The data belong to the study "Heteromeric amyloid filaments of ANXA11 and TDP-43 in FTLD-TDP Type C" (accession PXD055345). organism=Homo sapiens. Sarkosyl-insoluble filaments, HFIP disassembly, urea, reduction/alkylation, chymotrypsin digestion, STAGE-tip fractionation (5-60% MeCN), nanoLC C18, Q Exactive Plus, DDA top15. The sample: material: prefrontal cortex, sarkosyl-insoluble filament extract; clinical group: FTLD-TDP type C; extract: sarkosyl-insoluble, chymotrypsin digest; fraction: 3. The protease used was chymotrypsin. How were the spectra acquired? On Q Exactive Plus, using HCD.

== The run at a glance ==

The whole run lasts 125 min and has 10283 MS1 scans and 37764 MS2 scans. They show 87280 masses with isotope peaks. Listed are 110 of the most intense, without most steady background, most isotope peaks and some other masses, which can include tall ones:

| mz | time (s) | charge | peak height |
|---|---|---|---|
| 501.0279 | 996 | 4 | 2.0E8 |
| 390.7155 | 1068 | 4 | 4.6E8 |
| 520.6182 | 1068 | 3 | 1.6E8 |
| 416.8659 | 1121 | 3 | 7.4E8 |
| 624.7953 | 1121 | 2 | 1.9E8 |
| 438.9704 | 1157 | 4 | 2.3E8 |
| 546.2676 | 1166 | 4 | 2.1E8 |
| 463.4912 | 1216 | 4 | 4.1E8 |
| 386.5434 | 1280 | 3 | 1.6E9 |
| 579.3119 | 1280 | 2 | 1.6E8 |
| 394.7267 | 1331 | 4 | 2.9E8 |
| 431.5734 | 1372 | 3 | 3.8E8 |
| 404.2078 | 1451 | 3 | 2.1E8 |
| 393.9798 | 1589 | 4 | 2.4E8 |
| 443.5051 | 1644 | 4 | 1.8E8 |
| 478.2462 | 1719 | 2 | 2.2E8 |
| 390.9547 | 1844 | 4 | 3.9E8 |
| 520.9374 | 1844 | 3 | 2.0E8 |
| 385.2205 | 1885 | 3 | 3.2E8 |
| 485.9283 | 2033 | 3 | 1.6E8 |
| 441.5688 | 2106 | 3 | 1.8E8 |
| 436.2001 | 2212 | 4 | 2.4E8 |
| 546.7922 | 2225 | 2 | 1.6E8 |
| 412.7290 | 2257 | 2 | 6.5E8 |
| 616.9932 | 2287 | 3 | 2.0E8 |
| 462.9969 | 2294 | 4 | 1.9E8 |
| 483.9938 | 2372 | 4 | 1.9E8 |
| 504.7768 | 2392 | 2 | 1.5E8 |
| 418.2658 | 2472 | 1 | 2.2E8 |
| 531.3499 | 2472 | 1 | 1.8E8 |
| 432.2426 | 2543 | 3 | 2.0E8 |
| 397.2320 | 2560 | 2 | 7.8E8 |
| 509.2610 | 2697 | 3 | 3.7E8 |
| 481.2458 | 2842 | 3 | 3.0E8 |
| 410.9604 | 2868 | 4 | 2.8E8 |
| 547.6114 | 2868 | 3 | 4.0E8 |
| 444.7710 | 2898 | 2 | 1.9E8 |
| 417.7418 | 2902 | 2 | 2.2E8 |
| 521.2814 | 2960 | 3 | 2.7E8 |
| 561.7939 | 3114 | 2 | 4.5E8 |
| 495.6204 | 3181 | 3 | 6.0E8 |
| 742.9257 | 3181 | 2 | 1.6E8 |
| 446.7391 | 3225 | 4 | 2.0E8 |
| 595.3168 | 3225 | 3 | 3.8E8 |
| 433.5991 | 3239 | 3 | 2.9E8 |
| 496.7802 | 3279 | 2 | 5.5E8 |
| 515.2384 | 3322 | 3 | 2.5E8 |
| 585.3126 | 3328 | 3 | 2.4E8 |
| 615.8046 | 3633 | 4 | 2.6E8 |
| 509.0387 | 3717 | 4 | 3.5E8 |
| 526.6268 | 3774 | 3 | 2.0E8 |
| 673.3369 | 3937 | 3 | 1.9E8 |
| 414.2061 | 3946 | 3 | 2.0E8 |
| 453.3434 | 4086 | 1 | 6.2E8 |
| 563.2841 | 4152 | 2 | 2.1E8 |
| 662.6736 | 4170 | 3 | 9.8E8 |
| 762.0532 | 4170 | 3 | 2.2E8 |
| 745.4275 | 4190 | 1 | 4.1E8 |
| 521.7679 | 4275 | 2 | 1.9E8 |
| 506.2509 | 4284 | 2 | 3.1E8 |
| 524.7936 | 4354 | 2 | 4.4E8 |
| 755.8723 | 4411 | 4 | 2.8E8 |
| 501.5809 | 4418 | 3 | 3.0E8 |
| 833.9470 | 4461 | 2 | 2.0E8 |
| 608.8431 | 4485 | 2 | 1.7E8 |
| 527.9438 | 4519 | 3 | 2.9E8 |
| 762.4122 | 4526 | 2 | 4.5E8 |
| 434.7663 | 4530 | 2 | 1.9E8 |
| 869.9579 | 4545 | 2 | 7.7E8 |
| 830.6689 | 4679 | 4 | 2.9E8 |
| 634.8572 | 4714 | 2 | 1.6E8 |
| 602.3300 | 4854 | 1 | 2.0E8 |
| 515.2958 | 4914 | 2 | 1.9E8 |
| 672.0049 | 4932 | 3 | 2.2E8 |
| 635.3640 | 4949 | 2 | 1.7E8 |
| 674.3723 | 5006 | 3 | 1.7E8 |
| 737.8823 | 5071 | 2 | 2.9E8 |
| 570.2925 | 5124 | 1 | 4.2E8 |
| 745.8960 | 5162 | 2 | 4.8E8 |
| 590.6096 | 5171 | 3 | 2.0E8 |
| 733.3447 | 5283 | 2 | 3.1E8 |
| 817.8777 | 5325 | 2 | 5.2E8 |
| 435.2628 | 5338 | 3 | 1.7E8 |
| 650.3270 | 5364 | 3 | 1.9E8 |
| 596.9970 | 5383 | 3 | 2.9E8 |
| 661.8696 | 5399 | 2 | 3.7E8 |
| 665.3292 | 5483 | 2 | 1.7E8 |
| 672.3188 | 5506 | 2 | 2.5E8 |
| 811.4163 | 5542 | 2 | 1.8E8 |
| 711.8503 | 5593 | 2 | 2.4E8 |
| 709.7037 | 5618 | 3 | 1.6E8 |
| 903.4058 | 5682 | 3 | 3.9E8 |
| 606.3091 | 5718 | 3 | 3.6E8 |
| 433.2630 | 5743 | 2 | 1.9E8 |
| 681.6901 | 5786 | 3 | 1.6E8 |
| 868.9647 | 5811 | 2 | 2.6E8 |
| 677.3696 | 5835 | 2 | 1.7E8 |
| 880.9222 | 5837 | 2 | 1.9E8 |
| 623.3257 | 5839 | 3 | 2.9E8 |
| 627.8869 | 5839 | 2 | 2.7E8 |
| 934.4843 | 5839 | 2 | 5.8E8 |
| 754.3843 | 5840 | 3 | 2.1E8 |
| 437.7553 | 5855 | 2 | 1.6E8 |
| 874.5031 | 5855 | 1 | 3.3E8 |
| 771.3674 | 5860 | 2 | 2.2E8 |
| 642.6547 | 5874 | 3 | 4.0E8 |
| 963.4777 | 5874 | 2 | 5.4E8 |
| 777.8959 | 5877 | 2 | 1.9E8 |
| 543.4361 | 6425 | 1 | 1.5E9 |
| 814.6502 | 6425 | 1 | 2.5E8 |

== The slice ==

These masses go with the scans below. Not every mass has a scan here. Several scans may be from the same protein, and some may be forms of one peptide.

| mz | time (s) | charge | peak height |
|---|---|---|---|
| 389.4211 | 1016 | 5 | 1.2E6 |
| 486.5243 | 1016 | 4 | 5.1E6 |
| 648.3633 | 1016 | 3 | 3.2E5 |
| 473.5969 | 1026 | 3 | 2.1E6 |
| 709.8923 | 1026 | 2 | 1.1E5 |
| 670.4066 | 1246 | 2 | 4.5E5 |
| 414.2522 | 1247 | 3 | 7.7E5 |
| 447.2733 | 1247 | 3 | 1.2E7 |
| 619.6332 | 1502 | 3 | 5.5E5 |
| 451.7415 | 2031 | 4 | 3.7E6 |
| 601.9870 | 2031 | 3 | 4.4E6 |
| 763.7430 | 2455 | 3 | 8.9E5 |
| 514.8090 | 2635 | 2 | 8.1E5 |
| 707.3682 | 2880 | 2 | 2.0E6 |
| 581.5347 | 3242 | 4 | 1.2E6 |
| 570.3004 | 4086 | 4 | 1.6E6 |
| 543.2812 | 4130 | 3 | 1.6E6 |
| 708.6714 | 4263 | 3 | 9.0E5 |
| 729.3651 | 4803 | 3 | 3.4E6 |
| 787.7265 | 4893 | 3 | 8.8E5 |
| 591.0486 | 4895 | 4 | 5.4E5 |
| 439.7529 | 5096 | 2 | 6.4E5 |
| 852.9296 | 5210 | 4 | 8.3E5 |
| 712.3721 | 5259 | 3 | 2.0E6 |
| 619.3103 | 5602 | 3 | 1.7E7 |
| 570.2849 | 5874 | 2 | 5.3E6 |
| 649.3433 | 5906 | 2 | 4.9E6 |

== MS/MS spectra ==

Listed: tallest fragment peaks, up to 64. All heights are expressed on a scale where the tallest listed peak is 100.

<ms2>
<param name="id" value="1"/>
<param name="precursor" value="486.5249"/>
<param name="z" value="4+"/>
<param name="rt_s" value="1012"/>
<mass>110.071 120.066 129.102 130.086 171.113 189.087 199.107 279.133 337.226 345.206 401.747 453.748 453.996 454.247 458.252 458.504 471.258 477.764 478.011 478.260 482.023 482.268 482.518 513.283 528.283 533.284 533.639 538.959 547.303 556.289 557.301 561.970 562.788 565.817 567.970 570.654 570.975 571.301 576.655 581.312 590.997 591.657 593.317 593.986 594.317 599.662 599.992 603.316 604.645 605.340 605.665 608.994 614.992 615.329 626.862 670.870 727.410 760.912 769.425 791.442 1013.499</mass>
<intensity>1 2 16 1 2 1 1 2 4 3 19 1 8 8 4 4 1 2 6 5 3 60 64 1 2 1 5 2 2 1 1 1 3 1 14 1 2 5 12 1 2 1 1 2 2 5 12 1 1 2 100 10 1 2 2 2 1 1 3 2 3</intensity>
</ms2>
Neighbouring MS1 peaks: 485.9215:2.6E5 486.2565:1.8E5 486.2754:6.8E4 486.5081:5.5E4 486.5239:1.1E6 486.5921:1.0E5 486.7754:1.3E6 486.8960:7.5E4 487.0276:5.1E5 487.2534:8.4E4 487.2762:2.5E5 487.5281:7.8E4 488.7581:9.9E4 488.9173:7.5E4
Candidate: KSEQIRAQAEERRKTL 99%
From: ATPase family AAA domain-containing protein 3A (ATAD3A, Q9NVI7) (or a close relative)
Annotation: 337.23 (y5^2+), 401.75 (y6^2+), 565.82 (y9^2+), 533.64 (y13^3+), 576.66 (y14^3+), 605.67 (y15^3+), 471.26 (b8^2+), 571.30 (b10^2+), 528.28 (b13^3+), 557.30 (y9-NH3^2+), 670.87 (y11-NH3^2+), 727.41 (y12-NH3^2+), 791.44 (y13-NH3^2+), 199.11 (b2-NH3), 562.79 (b10-NH3^2+), 482.02 (parent-H2O^4+), 482.27 (parent-NH3^4+), 482.52 (parent-NH3^4+ isotope)

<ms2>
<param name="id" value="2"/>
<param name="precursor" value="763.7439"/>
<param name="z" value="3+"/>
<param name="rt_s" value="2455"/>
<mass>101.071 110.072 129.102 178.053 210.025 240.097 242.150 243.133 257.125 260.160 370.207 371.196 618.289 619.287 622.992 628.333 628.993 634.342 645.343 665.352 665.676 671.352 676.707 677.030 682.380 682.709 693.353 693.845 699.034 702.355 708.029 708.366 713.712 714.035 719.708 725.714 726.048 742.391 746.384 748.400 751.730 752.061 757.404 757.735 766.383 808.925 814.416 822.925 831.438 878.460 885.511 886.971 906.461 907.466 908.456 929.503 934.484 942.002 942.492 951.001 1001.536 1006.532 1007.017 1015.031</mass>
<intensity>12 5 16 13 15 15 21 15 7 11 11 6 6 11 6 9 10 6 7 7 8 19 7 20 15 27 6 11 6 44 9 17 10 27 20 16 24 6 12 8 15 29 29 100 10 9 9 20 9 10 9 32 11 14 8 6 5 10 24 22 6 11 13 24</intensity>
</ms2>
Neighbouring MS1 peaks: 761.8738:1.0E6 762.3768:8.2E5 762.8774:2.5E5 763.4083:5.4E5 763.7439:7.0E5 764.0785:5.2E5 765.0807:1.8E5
Candidate: QDKLARQRYEDQLKQQQL isolated at M+1 90%
From: ATPase family AAA domain-containing protein 3A (ATAD3A, Q9NVI7) (or a close relative)
Annotation: 260.16 (y2), 885.51 (y7), 682.38 (y16^3+), 702.36 (b11^2+), 766.38 (b12^2+), 822.93 (b13^2+), 886.97 (b14^2+), 951.00 (b15^2+), 1015.03 (b16^2+), 242.15 (y2-H2O), 243.13 (y2-NH3), 370.21 (y3-H2O), 371.20 (y3-NH3), 693.35 (b11-H2O^2+), 693.85 (b11-NH3^2+), 814.42 (b13-NH3^2+), 878.46 (b14-NH3^2+), 942.00 (b15-H2O^2+), 942.49 (b15-NH3^2+), 101.07 (a1), 757.40 (parent-H2O^3+), 757.74 (parent-NH3^3+), 257.13 (internal QQ), 682.71 (y16^3+ isotope)

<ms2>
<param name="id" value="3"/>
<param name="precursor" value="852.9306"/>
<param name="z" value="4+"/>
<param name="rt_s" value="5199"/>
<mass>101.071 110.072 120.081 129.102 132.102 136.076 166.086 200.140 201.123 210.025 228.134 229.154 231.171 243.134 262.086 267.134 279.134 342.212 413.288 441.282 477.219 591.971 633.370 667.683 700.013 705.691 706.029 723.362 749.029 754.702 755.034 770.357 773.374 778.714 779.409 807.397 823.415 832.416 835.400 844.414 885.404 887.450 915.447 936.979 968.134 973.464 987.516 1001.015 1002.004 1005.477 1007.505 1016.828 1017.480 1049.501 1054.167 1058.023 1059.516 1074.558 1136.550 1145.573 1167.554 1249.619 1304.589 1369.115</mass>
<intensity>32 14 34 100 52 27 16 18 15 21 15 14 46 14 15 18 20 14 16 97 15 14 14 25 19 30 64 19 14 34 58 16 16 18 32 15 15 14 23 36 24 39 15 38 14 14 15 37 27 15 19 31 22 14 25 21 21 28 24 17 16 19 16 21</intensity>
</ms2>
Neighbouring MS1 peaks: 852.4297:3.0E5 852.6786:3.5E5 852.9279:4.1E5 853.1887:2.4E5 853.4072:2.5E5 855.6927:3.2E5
Candidate: KAAAVPVEFQEHHLSEVQNM[+15.9949]ASEEKLEQVL isolated at M+2 90%
From: Isocitrate dehydrogenase [NAD] subunit beta, mitochondrial (IDH3B, O43837)
Annotation: 132.10 (y1), 231.17 (y2), 1074.56 (y9), 200.14 (b2), 342.21 (b4), 441.28 (b5), 779.41 (b14^2+), 887.45 (b16^2+), 591.97 (b16^3+), 936.98 (b17^2+), 1001.02 (b18^2+), 667.68 (b18^3+), 1058.02 (b19^2+), 705.69 (b19^3+), 754.70 (b20^3+), 807.40 (b22^3+), 1016.83 (b27^3+), 1059.52 (b28^3+), 973.46 (y17-NH3^2+), 413.29 (a5), 201.12 (internal LS), 228.13 (internal VQ), 243.13 (internal LE), 262.09 (internal NM[+15.9949]), 101.07 (Q immonium), 110.07 (H immonium), 120.08 (F immonium), 706.03 (b19^3+ isotope), 755.03 (b20^3+ isotope)

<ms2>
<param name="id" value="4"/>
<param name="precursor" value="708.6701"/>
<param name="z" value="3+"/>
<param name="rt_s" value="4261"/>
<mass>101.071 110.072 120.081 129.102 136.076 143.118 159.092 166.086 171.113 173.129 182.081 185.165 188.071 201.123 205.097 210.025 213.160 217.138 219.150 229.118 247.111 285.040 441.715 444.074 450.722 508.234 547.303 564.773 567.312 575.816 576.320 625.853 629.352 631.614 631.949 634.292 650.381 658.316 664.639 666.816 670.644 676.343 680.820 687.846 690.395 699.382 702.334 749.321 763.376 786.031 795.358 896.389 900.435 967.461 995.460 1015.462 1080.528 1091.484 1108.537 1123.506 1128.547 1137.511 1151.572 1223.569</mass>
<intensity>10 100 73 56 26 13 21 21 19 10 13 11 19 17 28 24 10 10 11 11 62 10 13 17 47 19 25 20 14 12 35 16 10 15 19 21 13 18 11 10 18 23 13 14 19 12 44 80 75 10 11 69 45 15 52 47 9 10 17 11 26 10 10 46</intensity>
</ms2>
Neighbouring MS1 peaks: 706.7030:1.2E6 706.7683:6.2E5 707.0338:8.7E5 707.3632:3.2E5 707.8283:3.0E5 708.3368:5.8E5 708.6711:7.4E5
Candidate: RYAQDDFVLDHSEC[+57.0215]RVL isolated at M+1 99%
From: Serine/threonine-protein kinase DCLK2 (DCLK2, Q8N568)
Annotation: 547.30 (y4), 676.34 (y5), 763.38 (y6), 900.44 (y7), 450.72 (y7^2+), 1015.46 (y8), 508.23 (y8^2+), 1128.55 (y9), 564.77 (y9^2+), 687.85 (y11^2+), 634.29 (b5), 749.32 (b6), 896.39 (b7), 995.46 (b8), 1108.54 (b9), 1223.57 (b10), 680.82 (b11^2+), 213.16 (y2-H2O), 441.72 (y7-H2O^2+), 967.46 (a8), 702.33 (parent-H2O^3+), 201.12 (internal LD-CO), 229.12 (internal LD), 101.07 (Q immonium), 110.07 (H immonium), 120.08 (F immonium), 136.08 (Y immonium)

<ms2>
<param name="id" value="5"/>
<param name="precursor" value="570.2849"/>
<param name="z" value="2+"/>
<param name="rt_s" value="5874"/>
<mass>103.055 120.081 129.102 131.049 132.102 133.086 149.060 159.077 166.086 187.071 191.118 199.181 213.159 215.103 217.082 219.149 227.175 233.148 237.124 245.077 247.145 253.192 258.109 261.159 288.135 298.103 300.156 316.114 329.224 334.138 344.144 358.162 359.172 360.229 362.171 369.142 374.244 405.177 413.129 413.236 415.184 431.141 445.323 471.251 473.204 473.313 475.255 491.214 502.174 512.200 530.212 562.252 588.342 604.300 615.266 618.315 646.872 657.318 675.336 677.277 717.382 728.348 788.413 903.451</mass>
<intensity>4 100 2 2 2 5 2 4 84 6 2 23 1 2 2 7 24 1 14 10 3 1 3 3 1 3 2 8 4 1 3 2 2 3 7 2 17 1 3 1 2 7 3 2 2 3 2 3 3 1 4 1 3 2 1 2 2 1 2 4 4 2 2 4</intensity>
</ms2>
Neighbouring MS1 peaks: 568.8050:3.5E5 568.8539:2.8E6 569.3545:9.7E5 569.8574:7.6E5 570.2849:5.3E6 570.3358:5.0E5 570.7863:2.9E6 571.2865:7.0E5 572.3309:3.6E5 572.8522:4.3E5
Candidate: LLFVDEADAF 99%
From: ATPase family AAA domain-containing protein 3A (ATAD3A, Q9NVI7) (or a close relative)
Annotation: 166.09 (y1), 237.12 (y2), 227.18 (b2), 374.24 (b3), 473.31 (b4), 588.34 (b5), 717.38 (b6), 788.41 (b7), 903.45 (b8), 334.14 (y3-H2O), 405.18 (y4-H2O), 199.18 (a2), 159.08 (internal AD-CO), 187.07 (internal AD), 215.10 (internal VD), 217.08 (internal DE-CO), 219.15 (internal FV-CO), 245.08 (internal DE), 247.15 (internal FV), 258.11 (internal ADA), 261.16 (internal LF), 298.10 (internal DEA-H2O), 316.11 (internal DEA), 344.14 (internal VDE), 360.23 (internal LFV), 362.17 (internal FVD), 415.18 (internal VDEA), 431.14 (internal DEAD), 475.26 (internal LFVD), 491.21 (internal FVDE), 120.08 (F immonium)

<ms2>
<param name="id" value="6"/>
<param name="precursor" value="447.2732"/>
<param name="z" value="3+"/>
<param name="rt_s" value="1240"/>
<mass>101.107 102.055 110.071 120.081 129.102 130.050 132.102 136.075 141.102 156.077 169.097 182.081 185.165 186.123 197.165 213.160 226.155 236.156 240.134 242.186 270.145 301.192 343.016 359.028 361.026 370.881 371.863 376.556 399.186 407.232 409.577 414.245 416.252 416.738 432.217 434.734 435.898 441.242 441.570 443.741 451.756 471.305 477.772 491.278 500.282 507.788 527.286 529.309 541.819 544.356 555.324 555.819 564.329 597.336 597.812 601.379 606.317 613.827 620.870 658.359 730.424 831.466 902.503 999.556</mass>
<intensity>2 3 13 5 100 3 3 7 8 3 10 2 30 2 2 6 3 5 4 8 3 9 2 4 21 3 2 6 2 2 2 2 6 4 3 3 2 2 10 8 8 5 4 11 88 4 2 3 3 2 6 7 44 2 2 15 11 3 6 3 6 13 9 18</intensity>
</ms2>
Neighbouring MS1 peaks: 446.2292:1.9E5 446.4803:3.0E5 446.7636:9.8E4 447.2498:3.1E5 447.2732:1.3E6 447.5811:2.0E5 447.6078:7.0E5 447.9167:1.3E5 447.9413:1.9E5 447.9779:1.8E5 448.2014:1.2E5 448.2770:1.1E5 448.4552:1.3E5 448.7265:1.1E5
Candidate: VLKPATEGKQRL 99%
From: ATPase family AAA domain-containing protein 3A (ATAD3A, Q9NVI7)
Annotation: 132.10 (y1), 544.36 (y4), 601.38 (y5), 301.19 (y5^2+), 730.42 (y6), 831.47 (y7), 902.50 (y8), 451.76 (y8^2+), 999.56 (y9), 500.28 (y9^2+), 564.33 (y10^2+), 376.56 (y10^3+), 620.87 (y11^2+), 213.16 (b2), 407.23 (y7-H2O^2+), 491.28 (y9-H2O^2+), 555.32 (y10-H2O^2+), 555.82 (y10-NH3^2+), 185.17 (a2), 141.10 (internal PA-CO), 169.10 (internal PA), 186.12 (internal GK), 226.16 (internal KP), 242.19 (internal LK), 270.15 (internal PAT), 399.19 (internal PATE), 101.11 (K immonium), 102.06 (E immonium)

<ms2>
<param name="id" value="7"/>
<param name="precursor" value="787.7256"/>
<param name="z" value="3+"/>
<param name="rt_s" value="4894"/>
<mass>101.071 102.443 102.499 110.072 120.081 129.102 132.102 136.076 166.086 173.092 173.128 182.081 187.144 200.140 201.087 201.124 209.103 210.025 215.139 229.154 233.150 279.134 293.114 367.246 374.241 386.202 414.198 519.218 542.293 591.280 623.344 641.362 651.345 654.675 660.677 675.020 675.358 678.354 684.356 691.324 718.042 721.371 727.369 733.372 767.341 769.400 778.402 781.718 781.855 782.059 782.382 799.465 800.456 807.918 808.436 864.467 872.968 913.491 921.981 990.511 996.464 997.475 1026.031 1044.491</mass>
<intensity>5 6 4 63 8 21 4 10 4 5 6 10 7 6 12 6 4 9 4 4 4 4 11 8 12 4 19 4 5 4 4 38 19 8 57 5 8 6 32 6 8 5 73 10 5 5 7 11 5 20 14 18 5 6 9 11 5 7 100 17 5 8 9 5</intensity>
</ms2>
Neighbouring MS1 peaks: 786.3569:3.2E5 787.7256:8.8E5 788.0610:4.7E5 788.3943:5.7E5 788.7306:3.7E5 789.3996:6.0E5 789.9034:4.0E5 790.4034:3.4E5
Candidate: TISRLIDNISSREEIDHAEY 90%
From: Small ribosomal subunit protein mS27 (MRPS27, Q92552)
Annotation: 182.08 (y1), 519.22 (y4), 781.86 (y13^2+), 215.14 (b2), 799.47 (b7), 807.92 (b14^2+), 864.47 (b15^2+), 921.98 (b16^2+), 990.51 (b17^2+), 1026.03 (b18^2+), 293.11 (y2-H2O), 187.14 (a2), 781.72 (parent-H2O^3+), 782.06 (parent-NH3^3+), 110.07 (H immonium), 136.08 (Y immonium)

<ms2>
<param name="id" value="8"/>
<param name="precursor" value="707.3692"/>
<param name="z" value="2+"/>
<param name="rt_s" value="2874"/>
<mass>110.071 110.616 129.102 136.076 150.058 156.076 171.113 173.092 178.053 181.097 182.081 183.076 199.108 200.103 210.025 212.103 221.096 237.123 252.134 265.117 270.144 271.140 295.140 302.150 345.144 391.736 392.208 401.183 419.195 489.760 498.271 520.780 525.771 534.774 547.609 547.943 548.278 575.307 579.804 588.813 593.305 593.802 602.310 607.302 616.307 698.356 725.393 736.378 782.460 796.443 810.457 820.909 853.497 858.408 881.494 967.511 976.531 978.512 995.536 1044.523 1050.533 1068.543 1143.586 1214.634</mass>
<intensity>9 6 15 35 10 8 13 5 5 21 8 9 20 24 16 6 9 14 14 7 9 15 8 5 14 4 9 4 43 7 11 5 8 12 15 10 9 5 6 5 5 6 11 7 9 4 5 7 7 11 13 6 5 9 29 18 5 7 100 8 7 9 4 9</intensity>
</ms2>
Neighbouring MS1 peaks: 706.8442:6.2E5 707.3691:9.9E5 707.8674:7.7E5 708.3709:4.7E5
Candidate: AQAVGRNIANPTAM 99%
From: Isocitrate dehydrogenase [NAD] subunit beta, mitochondrial (IDH3B, O43837)
Annotation: 150.06 (y1), 221.10 (y2), 419.20 (y4), 1044.52 (y10), 1143.59 (y11), 1214.63 (y12), 200.10 (b2), 271.14 (b3), 810.46 (b8), 881.49 (b9), 995.54 (b10), 498.27 (b10^2+), 401.18 (y4-H2O), 183.08 (b2-NH3), 978.51 (b10-NH3), 489.76 (b10-NH3^2+), 588.81 (b12-NH3^2+), 782.46 (a8), 853.50 (a9), 698.36 (parent-H2O^2+), 171.11 (internal AV), 173.09 (internal TA), 181.10 (internal PT-H2O), 199.11 (internal PT), 212.10 (internal NP), 252.13 (internal PTA-H2O), 270.14 (internal PTA)

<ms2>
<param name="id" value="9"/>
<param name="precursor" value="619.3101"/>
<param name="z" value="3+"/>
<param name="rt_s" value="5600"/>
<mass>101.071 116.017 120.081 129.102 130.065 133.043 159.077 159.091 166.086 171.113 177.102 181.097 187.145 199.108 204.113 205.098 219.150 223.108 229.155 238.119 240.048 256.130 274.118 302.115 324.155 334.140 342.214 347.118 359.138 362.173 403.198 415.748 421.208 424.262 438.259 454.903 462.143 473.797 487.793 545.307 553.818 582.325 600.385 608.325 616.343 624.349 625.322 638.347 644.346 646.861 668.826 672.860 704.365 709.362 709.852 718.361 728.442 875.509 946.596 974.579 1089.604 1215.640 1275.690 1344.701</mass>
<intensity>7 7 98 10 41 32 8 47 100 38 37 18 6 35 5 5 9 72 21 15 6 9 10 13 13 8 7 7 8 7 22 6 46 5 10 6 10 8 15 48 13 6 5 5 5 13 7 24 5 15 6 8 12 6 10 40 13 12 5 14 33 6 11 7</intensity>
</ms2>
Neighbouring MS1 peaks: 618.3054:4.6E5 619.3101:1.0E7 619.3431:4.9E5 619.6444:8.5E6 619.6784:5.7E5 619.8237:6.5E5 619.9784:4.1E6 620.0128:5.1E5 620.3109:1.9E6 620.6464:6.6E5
Candidate: TKRTIQFVDWC[+57.0215]PTGF 99%
From: Tubulin alpha-1A chain (TUBA1A, Q71U36) (or a close relative)
Annotation: 166.09 (y1), 223.11 (y2), 324.16 (y3), 421.21 (y4), 600.39 (b5), 728.44 (b6), 875.51 (b7), 438.26 (b7^2+), 974.58 (b8), 487.79 (b8^2+), 1089.60 (b9), 545.31 (b9^2+), 1275.69 (b10), 638.35 (b10^2+), 718.36 (b11^2+), 205.10 (y2-H2O), 403.20 (y4-H2O), 709.36 (b11-H2O^2+), 709.85 (b11-NH3^2+), 159.08 (internal TG), 171.11 (internal PT-CO), 181.10 (internal PT-H2O), 199.11 (internal PT), 238.12 (internal PTG-H2O), 256.13 (internal PTG), 274.12 (internal DW-CO), 302.12 (internal DW), 347.12 (internal WC[+57.0215]), 359.14 (internal C[+57.0215]PT), 362.17 (internal FVD), 462.14 (internal DWC[+57.0215]), 101.07 (Q immonium), 120.08 (F immonium), 133.04 (C(cam) immonium), 159.09 (W immonium)

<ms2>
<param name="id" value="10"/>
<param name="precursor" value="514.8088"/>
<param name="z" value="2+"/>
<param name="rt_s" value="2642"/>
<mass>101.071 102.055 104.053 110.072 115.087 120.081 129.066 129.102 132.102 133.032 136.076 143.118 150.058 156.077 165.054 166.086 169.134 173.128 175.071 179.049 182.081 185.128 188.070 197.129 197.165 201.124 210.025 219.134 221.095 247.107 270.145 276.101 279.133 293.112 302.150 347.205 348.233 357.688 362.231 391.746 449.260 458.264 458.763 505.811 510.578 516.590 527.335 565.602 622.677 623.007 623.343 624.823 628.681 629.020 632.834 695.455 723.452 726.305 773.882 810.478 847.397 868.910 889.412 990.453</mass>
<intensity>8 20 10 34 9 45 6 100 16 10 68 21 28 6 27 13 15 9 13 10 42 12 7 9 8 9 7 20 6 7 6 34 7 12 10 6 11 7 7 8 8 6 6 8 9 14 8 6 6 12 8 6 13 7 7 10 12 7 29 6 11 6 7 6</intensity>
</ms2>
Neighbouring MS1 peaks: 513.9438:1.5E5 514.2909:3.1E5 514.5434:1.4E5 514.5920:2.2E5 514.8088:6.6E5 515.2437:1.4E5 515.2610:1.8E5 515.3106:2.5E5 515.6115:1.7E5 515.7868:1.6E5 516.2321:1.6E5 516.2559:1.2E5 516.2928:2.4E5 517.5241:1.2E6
Candidate: ERKLPVSSL 90%
From: Small ribosomal subunit protein mS27 (MRPS27, Q92552)
Annotation: 132.10 (y1), 219.13 (y2), 527.34 (b4), 723.45 (b6), 362.23 (b6^2+), 810.48 (b7), 449.26 (b8^2+), 201.12 (y2-H2O), 102.06 (a1), 695.46 (a6), 505.81 (parent-H2O^2+)

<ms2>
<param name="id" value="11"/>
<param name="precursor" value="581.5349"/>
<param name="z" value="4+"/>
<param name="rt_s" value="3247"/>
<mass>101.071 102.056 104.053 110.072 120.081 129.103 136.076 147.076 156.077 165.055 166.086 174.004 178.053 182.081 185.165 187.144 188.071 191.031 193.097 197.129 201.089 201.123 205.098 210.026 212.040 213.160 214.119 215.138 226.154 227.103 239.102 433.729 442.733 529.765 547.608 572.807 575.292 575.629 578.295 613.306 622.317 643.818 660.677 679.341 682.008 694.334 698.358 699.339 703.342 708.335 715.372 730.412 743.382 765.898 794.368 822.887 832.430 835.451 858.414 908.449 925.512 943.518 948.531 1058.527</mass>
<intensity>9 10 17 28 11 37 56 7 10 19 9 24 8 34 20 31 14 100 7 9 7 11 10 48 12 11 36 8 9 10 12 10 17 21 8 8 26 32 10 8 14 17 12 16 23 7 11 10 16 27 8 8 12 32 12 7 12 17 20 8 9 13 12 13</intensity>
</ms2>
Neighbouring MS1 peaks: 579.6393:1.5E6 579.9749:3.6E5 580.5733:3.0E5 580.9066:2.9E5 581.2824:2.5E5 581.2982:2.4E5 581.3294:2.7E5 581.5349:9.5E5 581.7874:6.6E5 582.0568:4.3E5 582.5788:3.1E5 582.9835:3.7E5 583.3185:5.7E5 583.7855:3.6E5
Candidate: YSRPKEAPEPMELDGPKGTGY isolated at M+1 99%
From: Signal transducer and activator of transcription 1-alpha/beta (STAT1, P42224)
Annotation: 182.08 (y1), 239.10 (y2), 622.32 (y6), 679.34 (y7), 794.37 (y8), 832.43 (b7), 1058.53 (b9), 529.77 (b9^2+), 578.30 (b10^2+), 643.82 (b11^2+), 708.34 (b12^2+), 743.38 (b6-H2O), 102.06 (E immonium), 104.05 (M immonium), 136.08 (Y immonium)

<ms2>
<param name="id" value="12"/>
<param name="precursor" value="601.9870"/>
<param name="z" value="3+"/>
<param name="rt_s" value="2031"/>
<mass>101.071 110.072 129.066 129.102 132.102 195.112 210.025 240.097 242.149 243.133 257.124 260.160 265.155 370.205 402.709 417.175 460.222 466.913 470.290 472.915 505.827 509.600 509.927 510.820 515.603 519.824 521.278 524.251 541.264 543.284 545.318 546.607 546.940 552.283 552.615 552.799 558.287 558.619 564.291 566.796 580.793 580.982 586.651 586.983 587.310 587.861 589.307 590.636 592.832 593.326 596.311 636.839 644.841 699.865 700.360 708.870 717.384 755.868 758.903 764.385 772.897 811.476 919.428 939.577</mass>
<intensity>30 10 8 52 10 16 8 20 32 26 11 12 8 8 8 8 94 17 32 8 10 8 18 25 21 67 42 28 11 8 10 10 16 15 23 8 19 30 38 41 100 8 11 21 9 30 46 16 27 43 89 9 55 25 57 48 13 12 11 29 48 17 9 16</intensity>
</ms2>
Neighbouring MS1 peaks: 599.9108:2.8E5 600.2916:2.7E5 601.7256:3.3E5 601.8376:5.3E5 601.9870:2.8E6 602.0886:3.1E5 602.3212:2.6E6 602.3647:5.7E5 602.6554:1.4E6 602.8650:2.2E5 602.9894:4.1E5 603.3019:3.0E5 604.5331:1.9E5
Candidate: ARQRYEDQLKQQQL 99%
From: ATPase family AAA domain-containing protein 3A (ATAD3A, Q9NVI7) (or a close relative)
Annotation: 132.10 (y1), 260.16 (y2), 402.71 (b6^2+), 919.43 (b7), 460.22 (b7^2+), 524.25 (b8^2+), 580.79 (b9^2+), 644.84 (b10^2+), 708.87 (b11^2+), 772.90 (b12^2+), 242.15 (y2-H2O), 243.13 (y2-NH3), 699.87 (b11-H2O^2+), 700.36 (b11-NH3^2+), 764.39 (b12-NH3^2+), 596.31 (parent-NH3^3+), 101.07 (Q immonium)

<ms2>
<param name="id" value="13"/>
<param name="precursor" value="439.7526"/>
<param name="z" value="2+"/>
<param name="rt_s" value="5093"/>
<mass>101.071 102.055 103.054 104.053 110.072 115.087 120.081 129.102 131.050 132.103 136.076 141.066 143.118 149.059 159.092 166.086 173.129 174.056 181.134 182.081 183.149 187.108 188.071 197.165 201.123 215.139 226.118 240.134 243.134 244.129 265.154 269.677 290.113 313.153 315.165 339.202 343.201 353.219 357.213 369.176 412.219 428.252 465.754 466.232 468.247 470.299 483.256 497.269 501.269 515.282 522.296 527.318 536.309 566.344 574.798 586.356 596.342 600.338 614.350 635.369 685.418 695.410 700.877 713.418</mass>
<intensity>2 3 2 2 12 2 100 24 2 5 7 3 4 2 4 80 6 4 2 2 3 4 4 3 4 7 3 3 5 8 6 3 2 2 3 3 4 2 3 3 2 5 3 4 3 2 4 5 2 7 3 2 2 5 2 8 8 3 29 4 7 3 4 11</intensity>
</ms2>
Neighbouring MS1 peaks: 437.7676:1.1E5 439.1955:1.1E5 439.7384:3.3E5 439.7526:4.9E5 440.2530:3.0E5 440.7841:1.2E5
Candidate: KDALSVVF 90% / KDLGVTVF 10%
More than one peptide fits the precursor and some of the fragments.
From: Small ribosomal subunit protein mS27 (MRPS27, Q92552)
Annotation (top candidate): 166.09 (y1), 265.15 (y2), 244.13 (b2), 315.17 (b3), 428.25 (b4), 515.28 (b5), 614.35 (b6), 713.42 (b7), 357.21 (b7^2+), 226.12 (b2-H2O), 497.27 (b5-H2O), 596.34 (b6-H2O), 695.41 (b7-H2O), 586.36 (a6), 173.13 (internal LS-CO), 187.11 (internal SV), 201.12 (internal LS), 120.08 (F immonium)

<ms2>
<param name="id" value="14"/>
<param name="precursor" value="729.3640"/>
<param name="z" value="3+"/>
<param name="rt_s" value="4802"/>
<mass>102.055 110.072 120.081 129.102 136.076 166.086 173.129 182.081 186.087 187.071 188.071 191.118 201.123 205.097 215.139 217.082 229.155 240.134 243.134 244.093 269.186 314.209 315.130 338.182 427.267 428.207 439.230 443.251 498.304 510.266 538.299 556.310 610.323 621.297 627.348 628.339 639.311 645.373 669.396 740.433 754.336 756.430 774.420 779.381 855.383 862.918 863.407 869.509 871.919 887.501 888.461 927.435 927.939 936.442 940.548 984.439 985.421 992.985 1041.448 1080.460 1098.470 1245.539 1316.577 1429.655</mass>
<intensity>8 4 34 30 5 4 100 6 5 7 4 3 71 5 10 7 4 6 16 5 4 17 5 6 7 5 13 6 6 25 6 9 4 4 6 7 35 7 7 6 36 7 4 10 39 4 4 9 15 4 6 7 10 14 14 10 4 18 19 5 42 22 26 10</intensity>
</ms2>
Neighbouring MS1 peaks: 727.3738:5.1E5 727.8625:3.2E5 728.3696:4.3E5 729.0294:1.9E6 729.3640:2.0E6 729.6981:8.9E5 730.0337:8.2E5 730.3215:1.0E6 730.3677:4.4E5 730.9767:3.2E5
Candidate: SLLEGQKIAFGGETDEATRY isolated at M+1 99%
From: Aldehyde dehydrogenase family 3 member A2 (ALDH3A2, P51648)
Annotation: 182.08 (y1), 338.18 (y2), 439.23 (y3), 510.27 (y4), 639.31 (y5), 754.34 (y6), 855.38 (y7), 1041.45 (y9), 1098.47 (y10), 1245.54 (y11), 1316.58 (y12), 1429.66 (y13), 779.38 (y14^2+), 871.92 (y16^2+), 936.44 (y17^2+), 992.99 (y18^2+), 201.12 (b2), 314.21 (b3), 443.25 (b4), 756.43 (b7), 869.51 (b8), 940.55 (b9), 621.30 (y5-H2O), 1080.46 (y10-H2O), 862.92 (y16-H2O^2+), 863.41 (y16-NH3^2+), 927.44 (y17-H2O^2+), 610.32 (b6-H2O), 173.13 (a2), 186.09 (internal GQ), 187.07 (internal EG), 205.10 (internal FG), 215.14 (internal LE-CO), 217.08 (internal TD), 243.13 (internal LE), 244.09 (internal GGE), 315.13 (internal EGQ), 427.27 (internal GQKI), 102.06 (E immonium), 120.08 (F immonium), 136.08 (Y immonium), 927.94 (y17-H2O^2+ isotope)

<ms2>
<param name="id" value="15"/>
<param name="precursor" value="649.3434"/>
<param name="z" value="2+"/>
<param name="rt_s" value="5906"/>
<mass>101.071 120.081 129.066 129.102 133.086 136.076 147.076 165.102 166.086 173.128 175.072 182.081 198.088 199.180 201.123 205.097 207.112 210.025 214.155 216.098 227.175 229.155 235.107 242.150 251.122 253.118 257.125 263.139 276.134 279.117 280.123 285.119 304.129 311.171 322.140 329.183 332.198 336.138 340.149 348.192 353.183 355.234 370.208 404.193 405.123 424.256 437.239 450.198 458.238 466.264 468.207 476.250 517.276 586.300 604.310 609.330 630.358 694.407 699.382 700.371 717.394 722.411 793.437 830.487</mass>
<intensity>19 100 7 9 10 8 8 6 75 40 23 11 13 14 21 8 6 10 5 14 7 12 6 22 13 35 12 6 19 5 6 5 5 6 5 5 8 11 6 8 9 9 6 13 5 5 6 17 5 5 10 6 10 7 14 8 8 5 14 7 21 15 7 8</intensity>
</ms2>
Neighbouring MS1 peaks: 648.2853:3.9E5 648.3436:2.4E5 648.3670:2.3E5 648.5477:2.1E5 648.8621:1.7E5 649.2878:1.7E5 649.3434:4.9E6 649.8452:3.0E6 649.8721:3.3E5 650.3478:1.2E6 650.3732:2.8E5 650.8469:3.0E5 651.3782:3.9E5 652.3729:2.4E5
Candidate: SLFQQLIQSSF 99%
From: Signal transducer and activator of transcription 1-alpha/beta (STAT1, P42224)
Annotation: 166.09 (y1), 253.12 (y2), 340.15 (y3), 468.21 (y4), 201.12 (b2), 348.19 (b3), 476.25 (b4), 604.31 (b5), 717.39 (b6), 235.11 (y2-H2O), 322.14 (y3-H2O), 450.20 (y4-H2O), 458.24 (b4-H2O), 586.30 (b5-H2O), 699.38 (b6-H2O), 700.37 (b6-NH3), 173.13 (a2), 147.08 (internal SS-CO), 175.07 (internal SS), 198.09 (internal QS-H2O), 199.18 (internal LI-CO), 214.16 (internal QL-CO), 216.10 (internal QS), 227.18 (internal LI), 242.15 (internal QL), 257.13 (internal QQ), 276.13 (internal FQ), 311.17 (internal IQS-H2O), 329.18 (internal IQS), 355.23 (internal QLI), 370.21 (internal QQL), 404.19 (internal FQQ), 517.28 (internal LFQQ), 101.07 (Q immonium), 120.08 (F immonium)

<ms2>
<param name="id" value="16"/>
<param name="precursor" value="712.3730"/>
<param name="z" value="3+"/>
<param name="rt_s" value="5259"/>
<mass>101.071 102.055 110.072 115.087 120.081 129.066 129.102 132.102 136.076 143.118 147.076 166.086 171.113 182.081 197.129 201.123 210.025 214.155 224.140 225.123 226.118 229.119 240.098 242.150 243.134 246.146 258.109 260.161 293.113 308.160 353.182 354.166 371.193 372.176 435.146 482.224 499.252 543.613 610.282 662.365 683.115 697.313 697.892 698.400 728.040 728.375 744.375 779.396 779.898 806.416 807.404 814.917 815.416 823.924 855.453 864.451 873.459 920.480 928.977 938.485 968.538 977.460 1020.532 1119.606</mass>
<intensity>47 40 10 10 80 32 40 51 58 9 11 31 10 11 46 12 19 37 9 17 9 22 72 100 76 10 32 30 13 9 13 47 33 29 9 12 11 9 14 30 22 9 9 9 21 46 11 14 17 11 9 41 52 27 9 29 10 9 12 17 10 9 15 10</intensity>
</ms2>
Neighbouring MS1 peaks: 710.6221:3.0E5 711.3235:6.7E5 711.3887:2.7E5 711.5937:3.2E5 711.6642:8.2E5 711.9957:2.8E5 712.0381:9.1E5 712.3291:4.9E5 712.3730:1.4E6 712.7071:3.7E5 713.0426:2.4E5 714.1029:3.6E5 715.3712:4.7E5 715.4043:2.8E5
Candidate: QLEQQSKLKEYEAAVEQL isolated at M+1 90%
From: ATPase family AAA domain-containing protein 3A (ATAD3A, Q9NVI7) (or a close relative)
Annotation: 132.10 (y1), 260.16 (y2), 242.15 (b2), 371.19 (b3), 499.25 (b4), 823.92 (b14^2+), 873.46 (b15^2+), 243.13 (y2-NH3), 372.18 (y3-NH3), 224.14 (b2-H2O), 225.12 (b2-NH3), 353.18 (b3-H2O), 354.17 (b3-NH3), 482.22 (b4-NH3), 610.28 (b5-NH3), 697.31 (b6-NH3), 744.38 (b12-NH3^2+), 779.40 (b13-H2O^2+), 779.90 (b13-NH3^2+), 814.92 (b14-H2O^2+), 815.42 (b14-NH3^2+), 864.45 (b15-H2O^2+), 928.98 (b16-H2O^2+), 101.07 (a1), 214.16 (a2), 143.12 (internal AV-CO), 171.11 (internal AV), 201.12 (internal VE-CO), 229.12 (internal VE), 240.10 (internal EQ-H2O), 258.11 (internal EQ), 293.11 (internal EY), 102.06 (E immonium), 136.08 (Y immonium)

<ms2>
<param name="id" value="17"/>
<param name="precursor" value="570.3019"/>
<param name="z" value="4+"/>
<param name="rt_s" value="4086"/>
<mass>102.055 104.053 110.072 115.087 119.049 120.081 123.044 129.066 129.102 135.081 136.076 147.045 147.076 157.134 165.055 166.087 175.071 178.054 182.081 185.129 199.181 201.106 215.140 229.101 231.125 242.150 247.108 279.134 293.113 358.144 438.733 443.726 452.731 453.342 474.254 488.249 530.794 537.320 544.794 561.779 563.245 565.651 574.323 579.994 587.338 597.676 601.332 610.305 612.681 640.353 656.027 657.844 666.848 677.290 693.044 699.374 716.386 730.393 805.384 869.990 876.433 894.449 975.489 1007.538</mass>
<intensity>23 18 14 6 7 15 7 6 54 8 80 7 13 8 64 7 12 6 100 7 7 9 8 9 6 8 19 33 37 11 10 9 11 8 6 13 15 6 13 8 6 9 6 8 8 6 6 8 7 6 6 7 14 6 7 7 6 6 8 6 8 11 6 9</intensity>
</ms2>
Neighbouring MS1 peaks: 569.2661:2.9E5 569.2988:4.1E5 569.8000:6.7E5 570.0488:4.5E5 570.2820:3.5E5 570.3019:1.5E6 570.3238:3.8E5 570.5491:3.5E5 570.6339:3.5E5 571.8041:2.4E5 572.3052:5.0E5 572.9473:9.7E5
Candidate: SSMKENKVAIIGKIHTPMEY isolated at M+2 99%
From: Isocitrate dehydrogenase [NAD] subunit beta, mitochondrial (IDH3B, O43837)
Annotation: 182.08 (y1), 730.39 (y19^3+), 175.07 (b2), 563.25 (b5), 677.29 (b6), 805.38 (b7), 452.73 (b8^2+), 975.49 (b9), 488.25 (b9^2+), 544.79 (b10^2+), 601.33 (b11^2+), 579.99 (b16^3+), 656.03 (b18^3+), 293.11 (y2-H2O), 443.73 (b8-H2O^2+), 147.08 (a2), 157.13 (internal AI-CO), 185.13 (internal AI), 201.11 (internal PM-CO), 229.10 (internal PM), 358.14 (internal PME), 102.06 (E immonium), 104.05 (M immonium), 110.07 (H immonium), 136.08 (Y immonium)

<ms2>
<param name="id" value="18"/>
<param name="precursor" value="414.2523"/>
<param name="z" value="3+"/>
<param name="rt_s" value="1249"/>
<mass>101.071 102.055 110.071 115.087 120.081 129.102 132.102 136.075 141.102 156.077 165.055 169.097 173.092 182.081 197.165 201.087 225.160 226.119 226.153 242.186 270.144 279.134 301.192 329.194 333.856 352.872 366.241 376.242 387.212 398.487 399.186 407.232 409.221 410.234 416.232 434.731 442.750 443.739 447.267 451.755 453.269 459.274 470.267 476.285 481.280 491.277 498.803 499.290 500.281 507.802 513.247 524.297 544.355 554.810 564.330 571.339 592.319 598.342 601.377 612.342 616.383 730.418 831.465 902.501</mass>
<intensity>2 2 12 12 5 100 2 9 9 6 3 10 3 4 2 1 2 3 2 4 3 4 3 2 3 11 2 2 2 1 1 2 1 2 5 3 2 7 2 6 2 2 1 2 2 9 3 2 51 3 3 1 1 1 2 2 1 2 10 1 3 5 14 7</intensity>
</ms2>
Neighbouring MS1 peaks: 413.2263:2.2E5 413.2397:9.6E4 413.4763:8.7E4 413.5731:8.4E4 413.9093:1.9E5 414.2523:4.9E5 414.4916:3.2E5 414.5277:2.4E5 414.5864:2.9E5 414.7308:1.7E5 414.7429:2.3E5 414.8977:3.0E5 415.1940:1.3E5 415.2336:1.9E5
Against scan 6, this peptide measures about 99.06 Da lighter. The two peak together, so the shorter may have broken off the longer in the ion source. Shared peaks include that scan's y5, y5^2+, y6, y7, y8, y8^2+, y9^2+ and y10^2+.
Candidate: LKPATEGKQRL 99%
From: ATPase family AAA domain-containing protein 3A (ATAD3A, Q9NVI7)
Annotation: 132.10 (y1), 544.36 (y4), 601.38 (y5), 301.19 (y5^2+), 730.42 (y6), 831.47 (y7), 416.23 (y7^2+), 902.50 (y8), 451.76 (y8^2+), 500.28 (y9^2+), 333.86 (y9^3+), 564.33 (y10^2+), 242.19 (b2), 407.23 (y7-H2O^2+), 442.75 (y8-H2O^2+), 491.28 (y9-H2O^2+), 225.16 (b2-NH3), 270.14 (internal PAT), 399.19 (internal PATE), 101.07 (Q immonium), 102.06 (E immonium)

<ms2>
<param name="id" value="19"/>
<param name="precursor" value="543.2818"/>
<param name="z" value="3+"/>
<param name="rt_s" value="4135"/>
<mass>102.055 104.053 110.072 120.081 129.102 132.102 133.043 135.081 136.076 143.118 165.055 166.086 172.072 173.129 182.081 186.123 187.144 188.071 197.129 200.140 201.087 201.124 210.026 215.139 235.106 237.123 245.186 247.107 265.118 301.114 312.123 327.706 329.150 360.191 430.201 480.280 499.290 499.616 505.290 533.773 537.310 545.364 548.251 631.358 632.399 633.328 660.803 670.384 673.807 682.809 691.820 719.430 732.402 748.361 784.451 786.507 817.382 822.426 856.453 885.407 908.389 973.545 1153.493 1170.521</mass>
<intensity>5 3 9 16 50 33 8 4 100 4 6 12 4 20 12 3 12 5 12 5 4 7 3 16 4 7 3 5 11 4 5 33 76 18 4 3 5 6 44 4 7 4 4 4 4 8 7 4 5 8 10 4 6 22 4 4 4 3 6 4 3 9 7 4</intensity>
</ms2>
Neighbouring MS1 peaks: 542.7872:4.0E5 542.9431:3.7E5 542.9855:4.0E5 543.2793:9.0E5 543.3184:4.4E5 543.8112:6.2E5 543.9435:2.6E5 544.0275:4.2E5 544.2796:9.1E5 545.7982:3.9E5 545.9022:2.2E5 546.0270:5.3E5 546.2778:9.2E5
Candidate: SIRFEDC[+57.0215]SSAKTIL isolated at M+1 90%
From: ATP-dependent RNA helicase DHX15 (DHX15, O43143)
Annotation: 132.10 (y1), 245.19 (y2), 545.36 (y5), 632.40 (y6), 719.43 (y7), 201.12 (b2), 633.33 (b5), 748.36 (b6), 908.39 (b7), 1153.49 (b10), 691.82 (b12^2+), 682.81 (b12-H2O^2+), 173.13 (a2), 102.06 (E immonium), 120.08 (F immonium), 133.04 (C(cam) immonium)

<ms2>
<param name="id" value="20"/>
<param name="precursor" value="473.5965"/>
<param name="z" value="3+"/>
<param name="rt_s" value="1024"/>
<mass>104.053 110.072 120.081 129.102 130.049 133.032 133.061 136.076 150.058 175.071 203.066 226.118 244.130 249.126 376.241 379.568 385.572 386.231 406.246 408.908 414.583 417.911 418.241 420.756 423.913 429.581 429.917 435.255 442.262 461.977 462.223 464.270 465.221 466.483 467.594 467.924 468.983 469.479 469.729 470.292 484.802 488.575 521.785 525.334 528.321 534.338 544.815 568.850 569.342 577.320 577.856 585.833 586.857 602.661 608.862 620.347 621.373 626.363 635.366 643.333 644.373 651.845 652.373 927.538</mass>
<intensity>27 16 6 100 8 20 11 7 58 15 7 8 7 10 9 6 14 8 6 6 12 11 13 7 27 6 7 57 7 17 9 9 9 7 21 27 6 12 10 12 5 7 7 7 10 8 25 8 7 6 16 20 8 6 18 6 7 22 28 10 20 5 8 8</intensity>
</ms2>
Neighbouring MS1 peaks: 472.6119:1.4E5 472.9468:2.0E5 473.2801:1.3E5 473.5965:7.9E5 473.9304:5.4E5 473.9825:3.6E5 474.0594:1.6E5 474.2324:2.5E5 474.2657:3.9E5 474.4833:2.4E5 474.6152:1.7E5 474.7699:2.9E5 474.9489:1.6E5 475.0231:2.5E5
Candidate: DSKVRNVKDKVM 99%
From: Signal transducer and activator of transcription 1-alpha/beta (STAT1, P42224)
Annotation: 150.06 (y1), 249.13 (y2), 620.35 (y5), 544.82 (y9^2+), 608.86 (y10^2+), 406.25 (y10^3+), 652.37 (y11^2+), 435.26 (y11^3+), 203.07 (b2), 927.54 (b8), 464.27 (b8^2+), 521.79 (b9^2+), 585.83 (b10^2+), 635.37 (b11^2+), 577.32 (b10-NH3^2+), 626.36 (b11-H2O^2+), 175.07 (a2), 467.59 (parent-H2O^3+), 467.92 (parent-NH3^3+), 104.05 (M immonium)

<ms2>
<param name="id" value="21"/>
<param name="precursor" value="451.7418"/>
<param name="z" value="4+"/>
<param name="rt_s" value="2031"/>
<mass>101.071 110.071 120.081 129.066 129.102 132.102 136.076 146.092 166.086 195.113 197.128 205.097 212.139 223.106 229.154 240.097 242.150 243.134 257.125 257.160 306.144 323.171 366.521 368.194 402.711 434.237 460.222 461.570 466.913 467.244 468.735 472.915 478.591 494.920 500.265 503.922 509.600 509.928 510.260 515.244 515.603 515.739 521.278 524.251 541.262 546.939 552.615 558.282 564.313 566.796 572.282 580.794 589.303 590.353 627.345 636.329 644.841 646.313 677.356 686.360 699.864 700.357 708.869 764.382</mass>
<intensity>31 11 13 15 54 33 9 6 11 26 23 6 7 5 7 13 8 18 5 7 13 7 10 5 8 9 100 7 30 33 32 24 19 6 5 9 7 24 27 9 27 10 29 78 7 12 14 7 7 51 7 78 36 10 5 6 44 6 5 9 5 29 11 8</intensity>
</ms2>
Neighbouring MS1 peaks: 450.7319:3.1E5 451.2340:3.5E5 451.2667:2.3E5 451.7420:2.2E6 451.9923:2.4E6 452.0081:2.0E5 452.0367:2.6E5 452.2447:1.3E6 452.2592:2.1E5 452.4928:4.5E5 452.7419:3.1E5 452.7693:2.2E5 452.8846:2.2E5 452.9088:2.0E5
The same neutral mass as scan 12, in a different charge state and at about the same time. Shared peaks include scan 12's b6^2+, b7^2+, b8^2+, b9^2+, b10^2+, b11^2+ and y1.
Candidate: ARQRYEDQLKQQQL 99%
From: ATPase family AAA domain-containing protein 3A (ATAD3A, Q9NVI7) (or a close relative)
Annotation: 132.10 (y1), 402.71 (b6^2+), 460.22 (b7^2+), 524.25 (b8^2+), 580.79 (b9^2+), 644.84 (b10^2+), 708.87 (b11^2+), 472.92 (b11^3+), 515.60 (b12^3+), 558.28 (b13^3+), 242.15 (y2-H2O), 243.13 (y2-NH3), 627.35 (y5-NH3), 515.24 (b8-H2O^2+), 515.74 (b8-NH3^2+), 572.28 (b9-NH3^2+), 636.33 (b10-NH3^2+), 699.86 (b11-H2O^2+), 700.36 (b11-NH3^2+), 764.38 (b12-NH3^2+), 257.13 (internal QQ), 257.16 (internal KQ), 101.07 (Q immonium), 136.08 (Y immonium)

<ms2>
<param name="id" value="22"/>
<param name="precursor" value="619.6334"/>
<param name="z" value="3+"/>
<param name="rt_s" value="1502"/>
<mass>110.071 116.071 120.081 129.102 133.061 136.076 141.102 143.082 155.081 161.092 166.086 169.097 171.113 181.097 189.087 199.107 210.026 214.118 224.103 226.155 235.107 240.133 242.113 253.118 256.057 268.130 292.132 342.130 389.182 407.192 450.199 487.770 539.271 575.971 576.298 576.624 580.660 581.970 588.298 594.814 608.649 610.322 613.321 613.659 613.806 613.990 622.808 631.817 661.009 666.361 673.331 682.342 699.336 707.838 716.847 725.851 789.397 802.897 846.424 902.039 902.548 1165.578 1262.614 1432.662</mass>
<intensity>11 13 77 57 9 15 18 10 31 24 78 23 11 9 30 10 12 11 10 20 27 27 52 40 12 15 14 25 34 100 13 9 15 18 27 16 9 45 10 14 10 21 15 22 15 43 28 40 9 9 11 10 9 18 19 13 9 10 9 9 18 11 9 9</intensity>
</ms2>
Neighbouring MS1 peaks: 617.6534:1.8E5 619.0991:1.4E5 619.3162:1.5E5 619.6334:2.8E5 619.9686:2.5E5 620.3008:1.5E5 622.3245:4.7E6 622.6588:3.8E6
Candidate: STPKSTKSSSSSPTSPGSF 90%
From: Serine/threonine-protein kinase DCLK2 (DCLK2, Q8N568)
Annotation: 166.09 (y1), 253.12 (y2), 407.19 (y4), 189.09 (b2), 1165.58 (b12), 1262.61 (b13), 631.82 (b13^2+), 682.34 (b14^2+), 725.85 (b15^2+), 802.90 (b17^2+), 846.42 (b18^2+), 235.11 (y2-H2O), 292.13 (y3-H2O), 389.18 (y4-H2O), 268.13 (b3-H2O), 199.11 (b4-NH3^2+), 622.81 (b13-H2O^2+), 673.33 (b14-H2O^2+), 716.85 (b15-H2O^2+), 161.09 (a2), 155.08 (internal PG), 224.10 (internal SPG-H2O), 226.16 (internal PK), 242.11 (internal SPG), 120.08 (F immonium)

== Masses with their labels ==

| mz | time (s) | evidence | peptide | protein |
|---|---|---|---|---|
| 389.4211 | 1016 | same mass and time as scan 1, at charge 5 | KSEQIRAQAEERRKTL | ATAD3A (or a close relative) |
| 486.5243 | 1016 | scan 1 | KSEQIRAQAEERRKTL | ATAD3A (or a close relative) |
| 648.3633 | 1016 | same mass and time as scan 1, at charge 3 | KSEQIRAQAEERRKTL | ATAD3A (or a close relative) |
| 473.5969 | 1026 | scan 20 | DSKVRNVKDKVM | STAT1 |
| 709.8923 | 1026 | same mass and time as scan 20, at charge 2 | DSKVRNVKDKVM | STAT1 |
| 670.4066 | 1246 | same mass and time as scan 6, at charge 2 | VLKPATEGKQRL | ATAD3A |
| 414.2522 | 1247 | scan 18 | LKPATEGKQRL | ATAD3A |
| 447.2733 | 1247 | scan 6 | VLKPATEGKQRL | ATAD3A |
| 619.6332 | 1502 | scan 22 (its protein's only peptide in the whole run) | STPKSTKSSSSSPTSPGSF | DCLK2 (rests on one peptide) |
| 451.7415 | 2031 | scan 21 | ARQRYEDQLKQQQL | ATAD3A (or a close relative) |
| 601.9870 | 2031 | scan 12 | ARQRYEDQLKQQQL | ATAD3A (or a close relative) |
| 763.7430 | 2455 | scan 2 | QDKLARQRYEDQLKQQQL isolated at M+1 | ATAD3A (or a close relative) |
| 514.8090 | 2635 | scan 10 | ERKLPVSSL | MRPS27 |
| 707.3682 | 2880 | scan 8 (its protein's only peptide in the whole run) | AQAVGRNIANPTAM | IDH3B (rests on one peptide) |
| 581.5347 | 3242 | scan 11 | YSRPKEAPEPMELDGPKGTGY isolated at M+1 | STAT1 |
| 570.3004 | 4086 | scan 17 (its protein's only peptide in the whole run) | SSMKENKVAIIGKIHTPMEY isolated at M+2 | IDH3B (rests on one peptide) |
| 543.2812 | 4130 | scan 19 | SIRFEDC[+57.0215]SSAKTIL isolated at M+1 | DHX15 |
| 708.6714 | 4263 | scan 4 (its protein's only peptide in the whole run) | RYAQDDFVLDHSEC[+57.0215]RVL isolated at M+1 | DCLK2 (rests on one peptide) |
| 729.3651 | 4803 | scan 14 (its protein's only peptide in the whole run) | SLLEGQKIAFGGETDEATRY isolated at M+1 | ALDH3A2 (rests on one peptide) |
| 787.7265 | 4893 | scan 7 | TISRLIDNISSREEIDHAEY | MRPS27 |
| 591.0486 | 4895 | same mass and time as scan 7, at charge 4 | TISRLIDNISSREEIDHAEY | MRPS27 |
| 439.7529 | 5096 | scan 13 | KDALSVVF | MRPS27 |
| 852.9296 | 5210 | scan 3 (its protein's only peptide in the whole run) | KAAAVPVEFQEHHLSEVQNM[+15.9949]ASEEKLEQVL isolated at M+2 | IDH3B (rests on one peptide) |
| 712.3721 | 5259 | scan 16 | QLEQQSKLKEYEAAVEQL isolated at M+1 | ATAD3A (or a close relative) |
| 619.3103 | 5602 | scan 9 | TKRTIQFVDWC[+57.0215]PTGF | TUBA1A (or a close relative) |
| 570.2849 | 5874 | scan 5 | LLFVDEADAF | ATAD3A (or a close relative) |
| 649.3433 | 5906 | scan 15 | SLFQQLIQSSF | STAT1 |

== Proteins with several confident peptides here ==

- Scans 1, 2, 5, 6, 12, 16, 18 and 21: 7 peptides of ATPase family AAA domain-containing protein 3A (ATAD3A, Q9NVI7). These scans cover residues 86-119, 133-150, 407-416 and 493-504 of its 586 residues. 5 of the peptides could also come from a close relative.
- Scans 3, 8 and 17: 3 peptides of Isocitrate dehydrogenase [NAD] subunit beta, mitochondrial (IDH3B, O43837). These scans cover residues 72-121 and 312-325 of its 385 residues.
- Scans 4 and 22: 2 peptides of Serine/threonine-protein kinase DCLK2 (DCLK2, Q8N568). These scans cover residues 275-291 and 330-348 of its 766 residues.
- Scans 7, 10 and 13: 3 peptides of Small ribosomal subunit protein mS27 (MRPS27, Q92552). These scans cover residues 62-90 and 158-165 of its 414 residues.
- Scans 11, 15 and 20: 3 peptides of Signal transducer and activator of transcription 1-alpha/beta (STAT1, P42224). These scans cover residues 143-154, 307-317 and 681-701 of its 750 residues.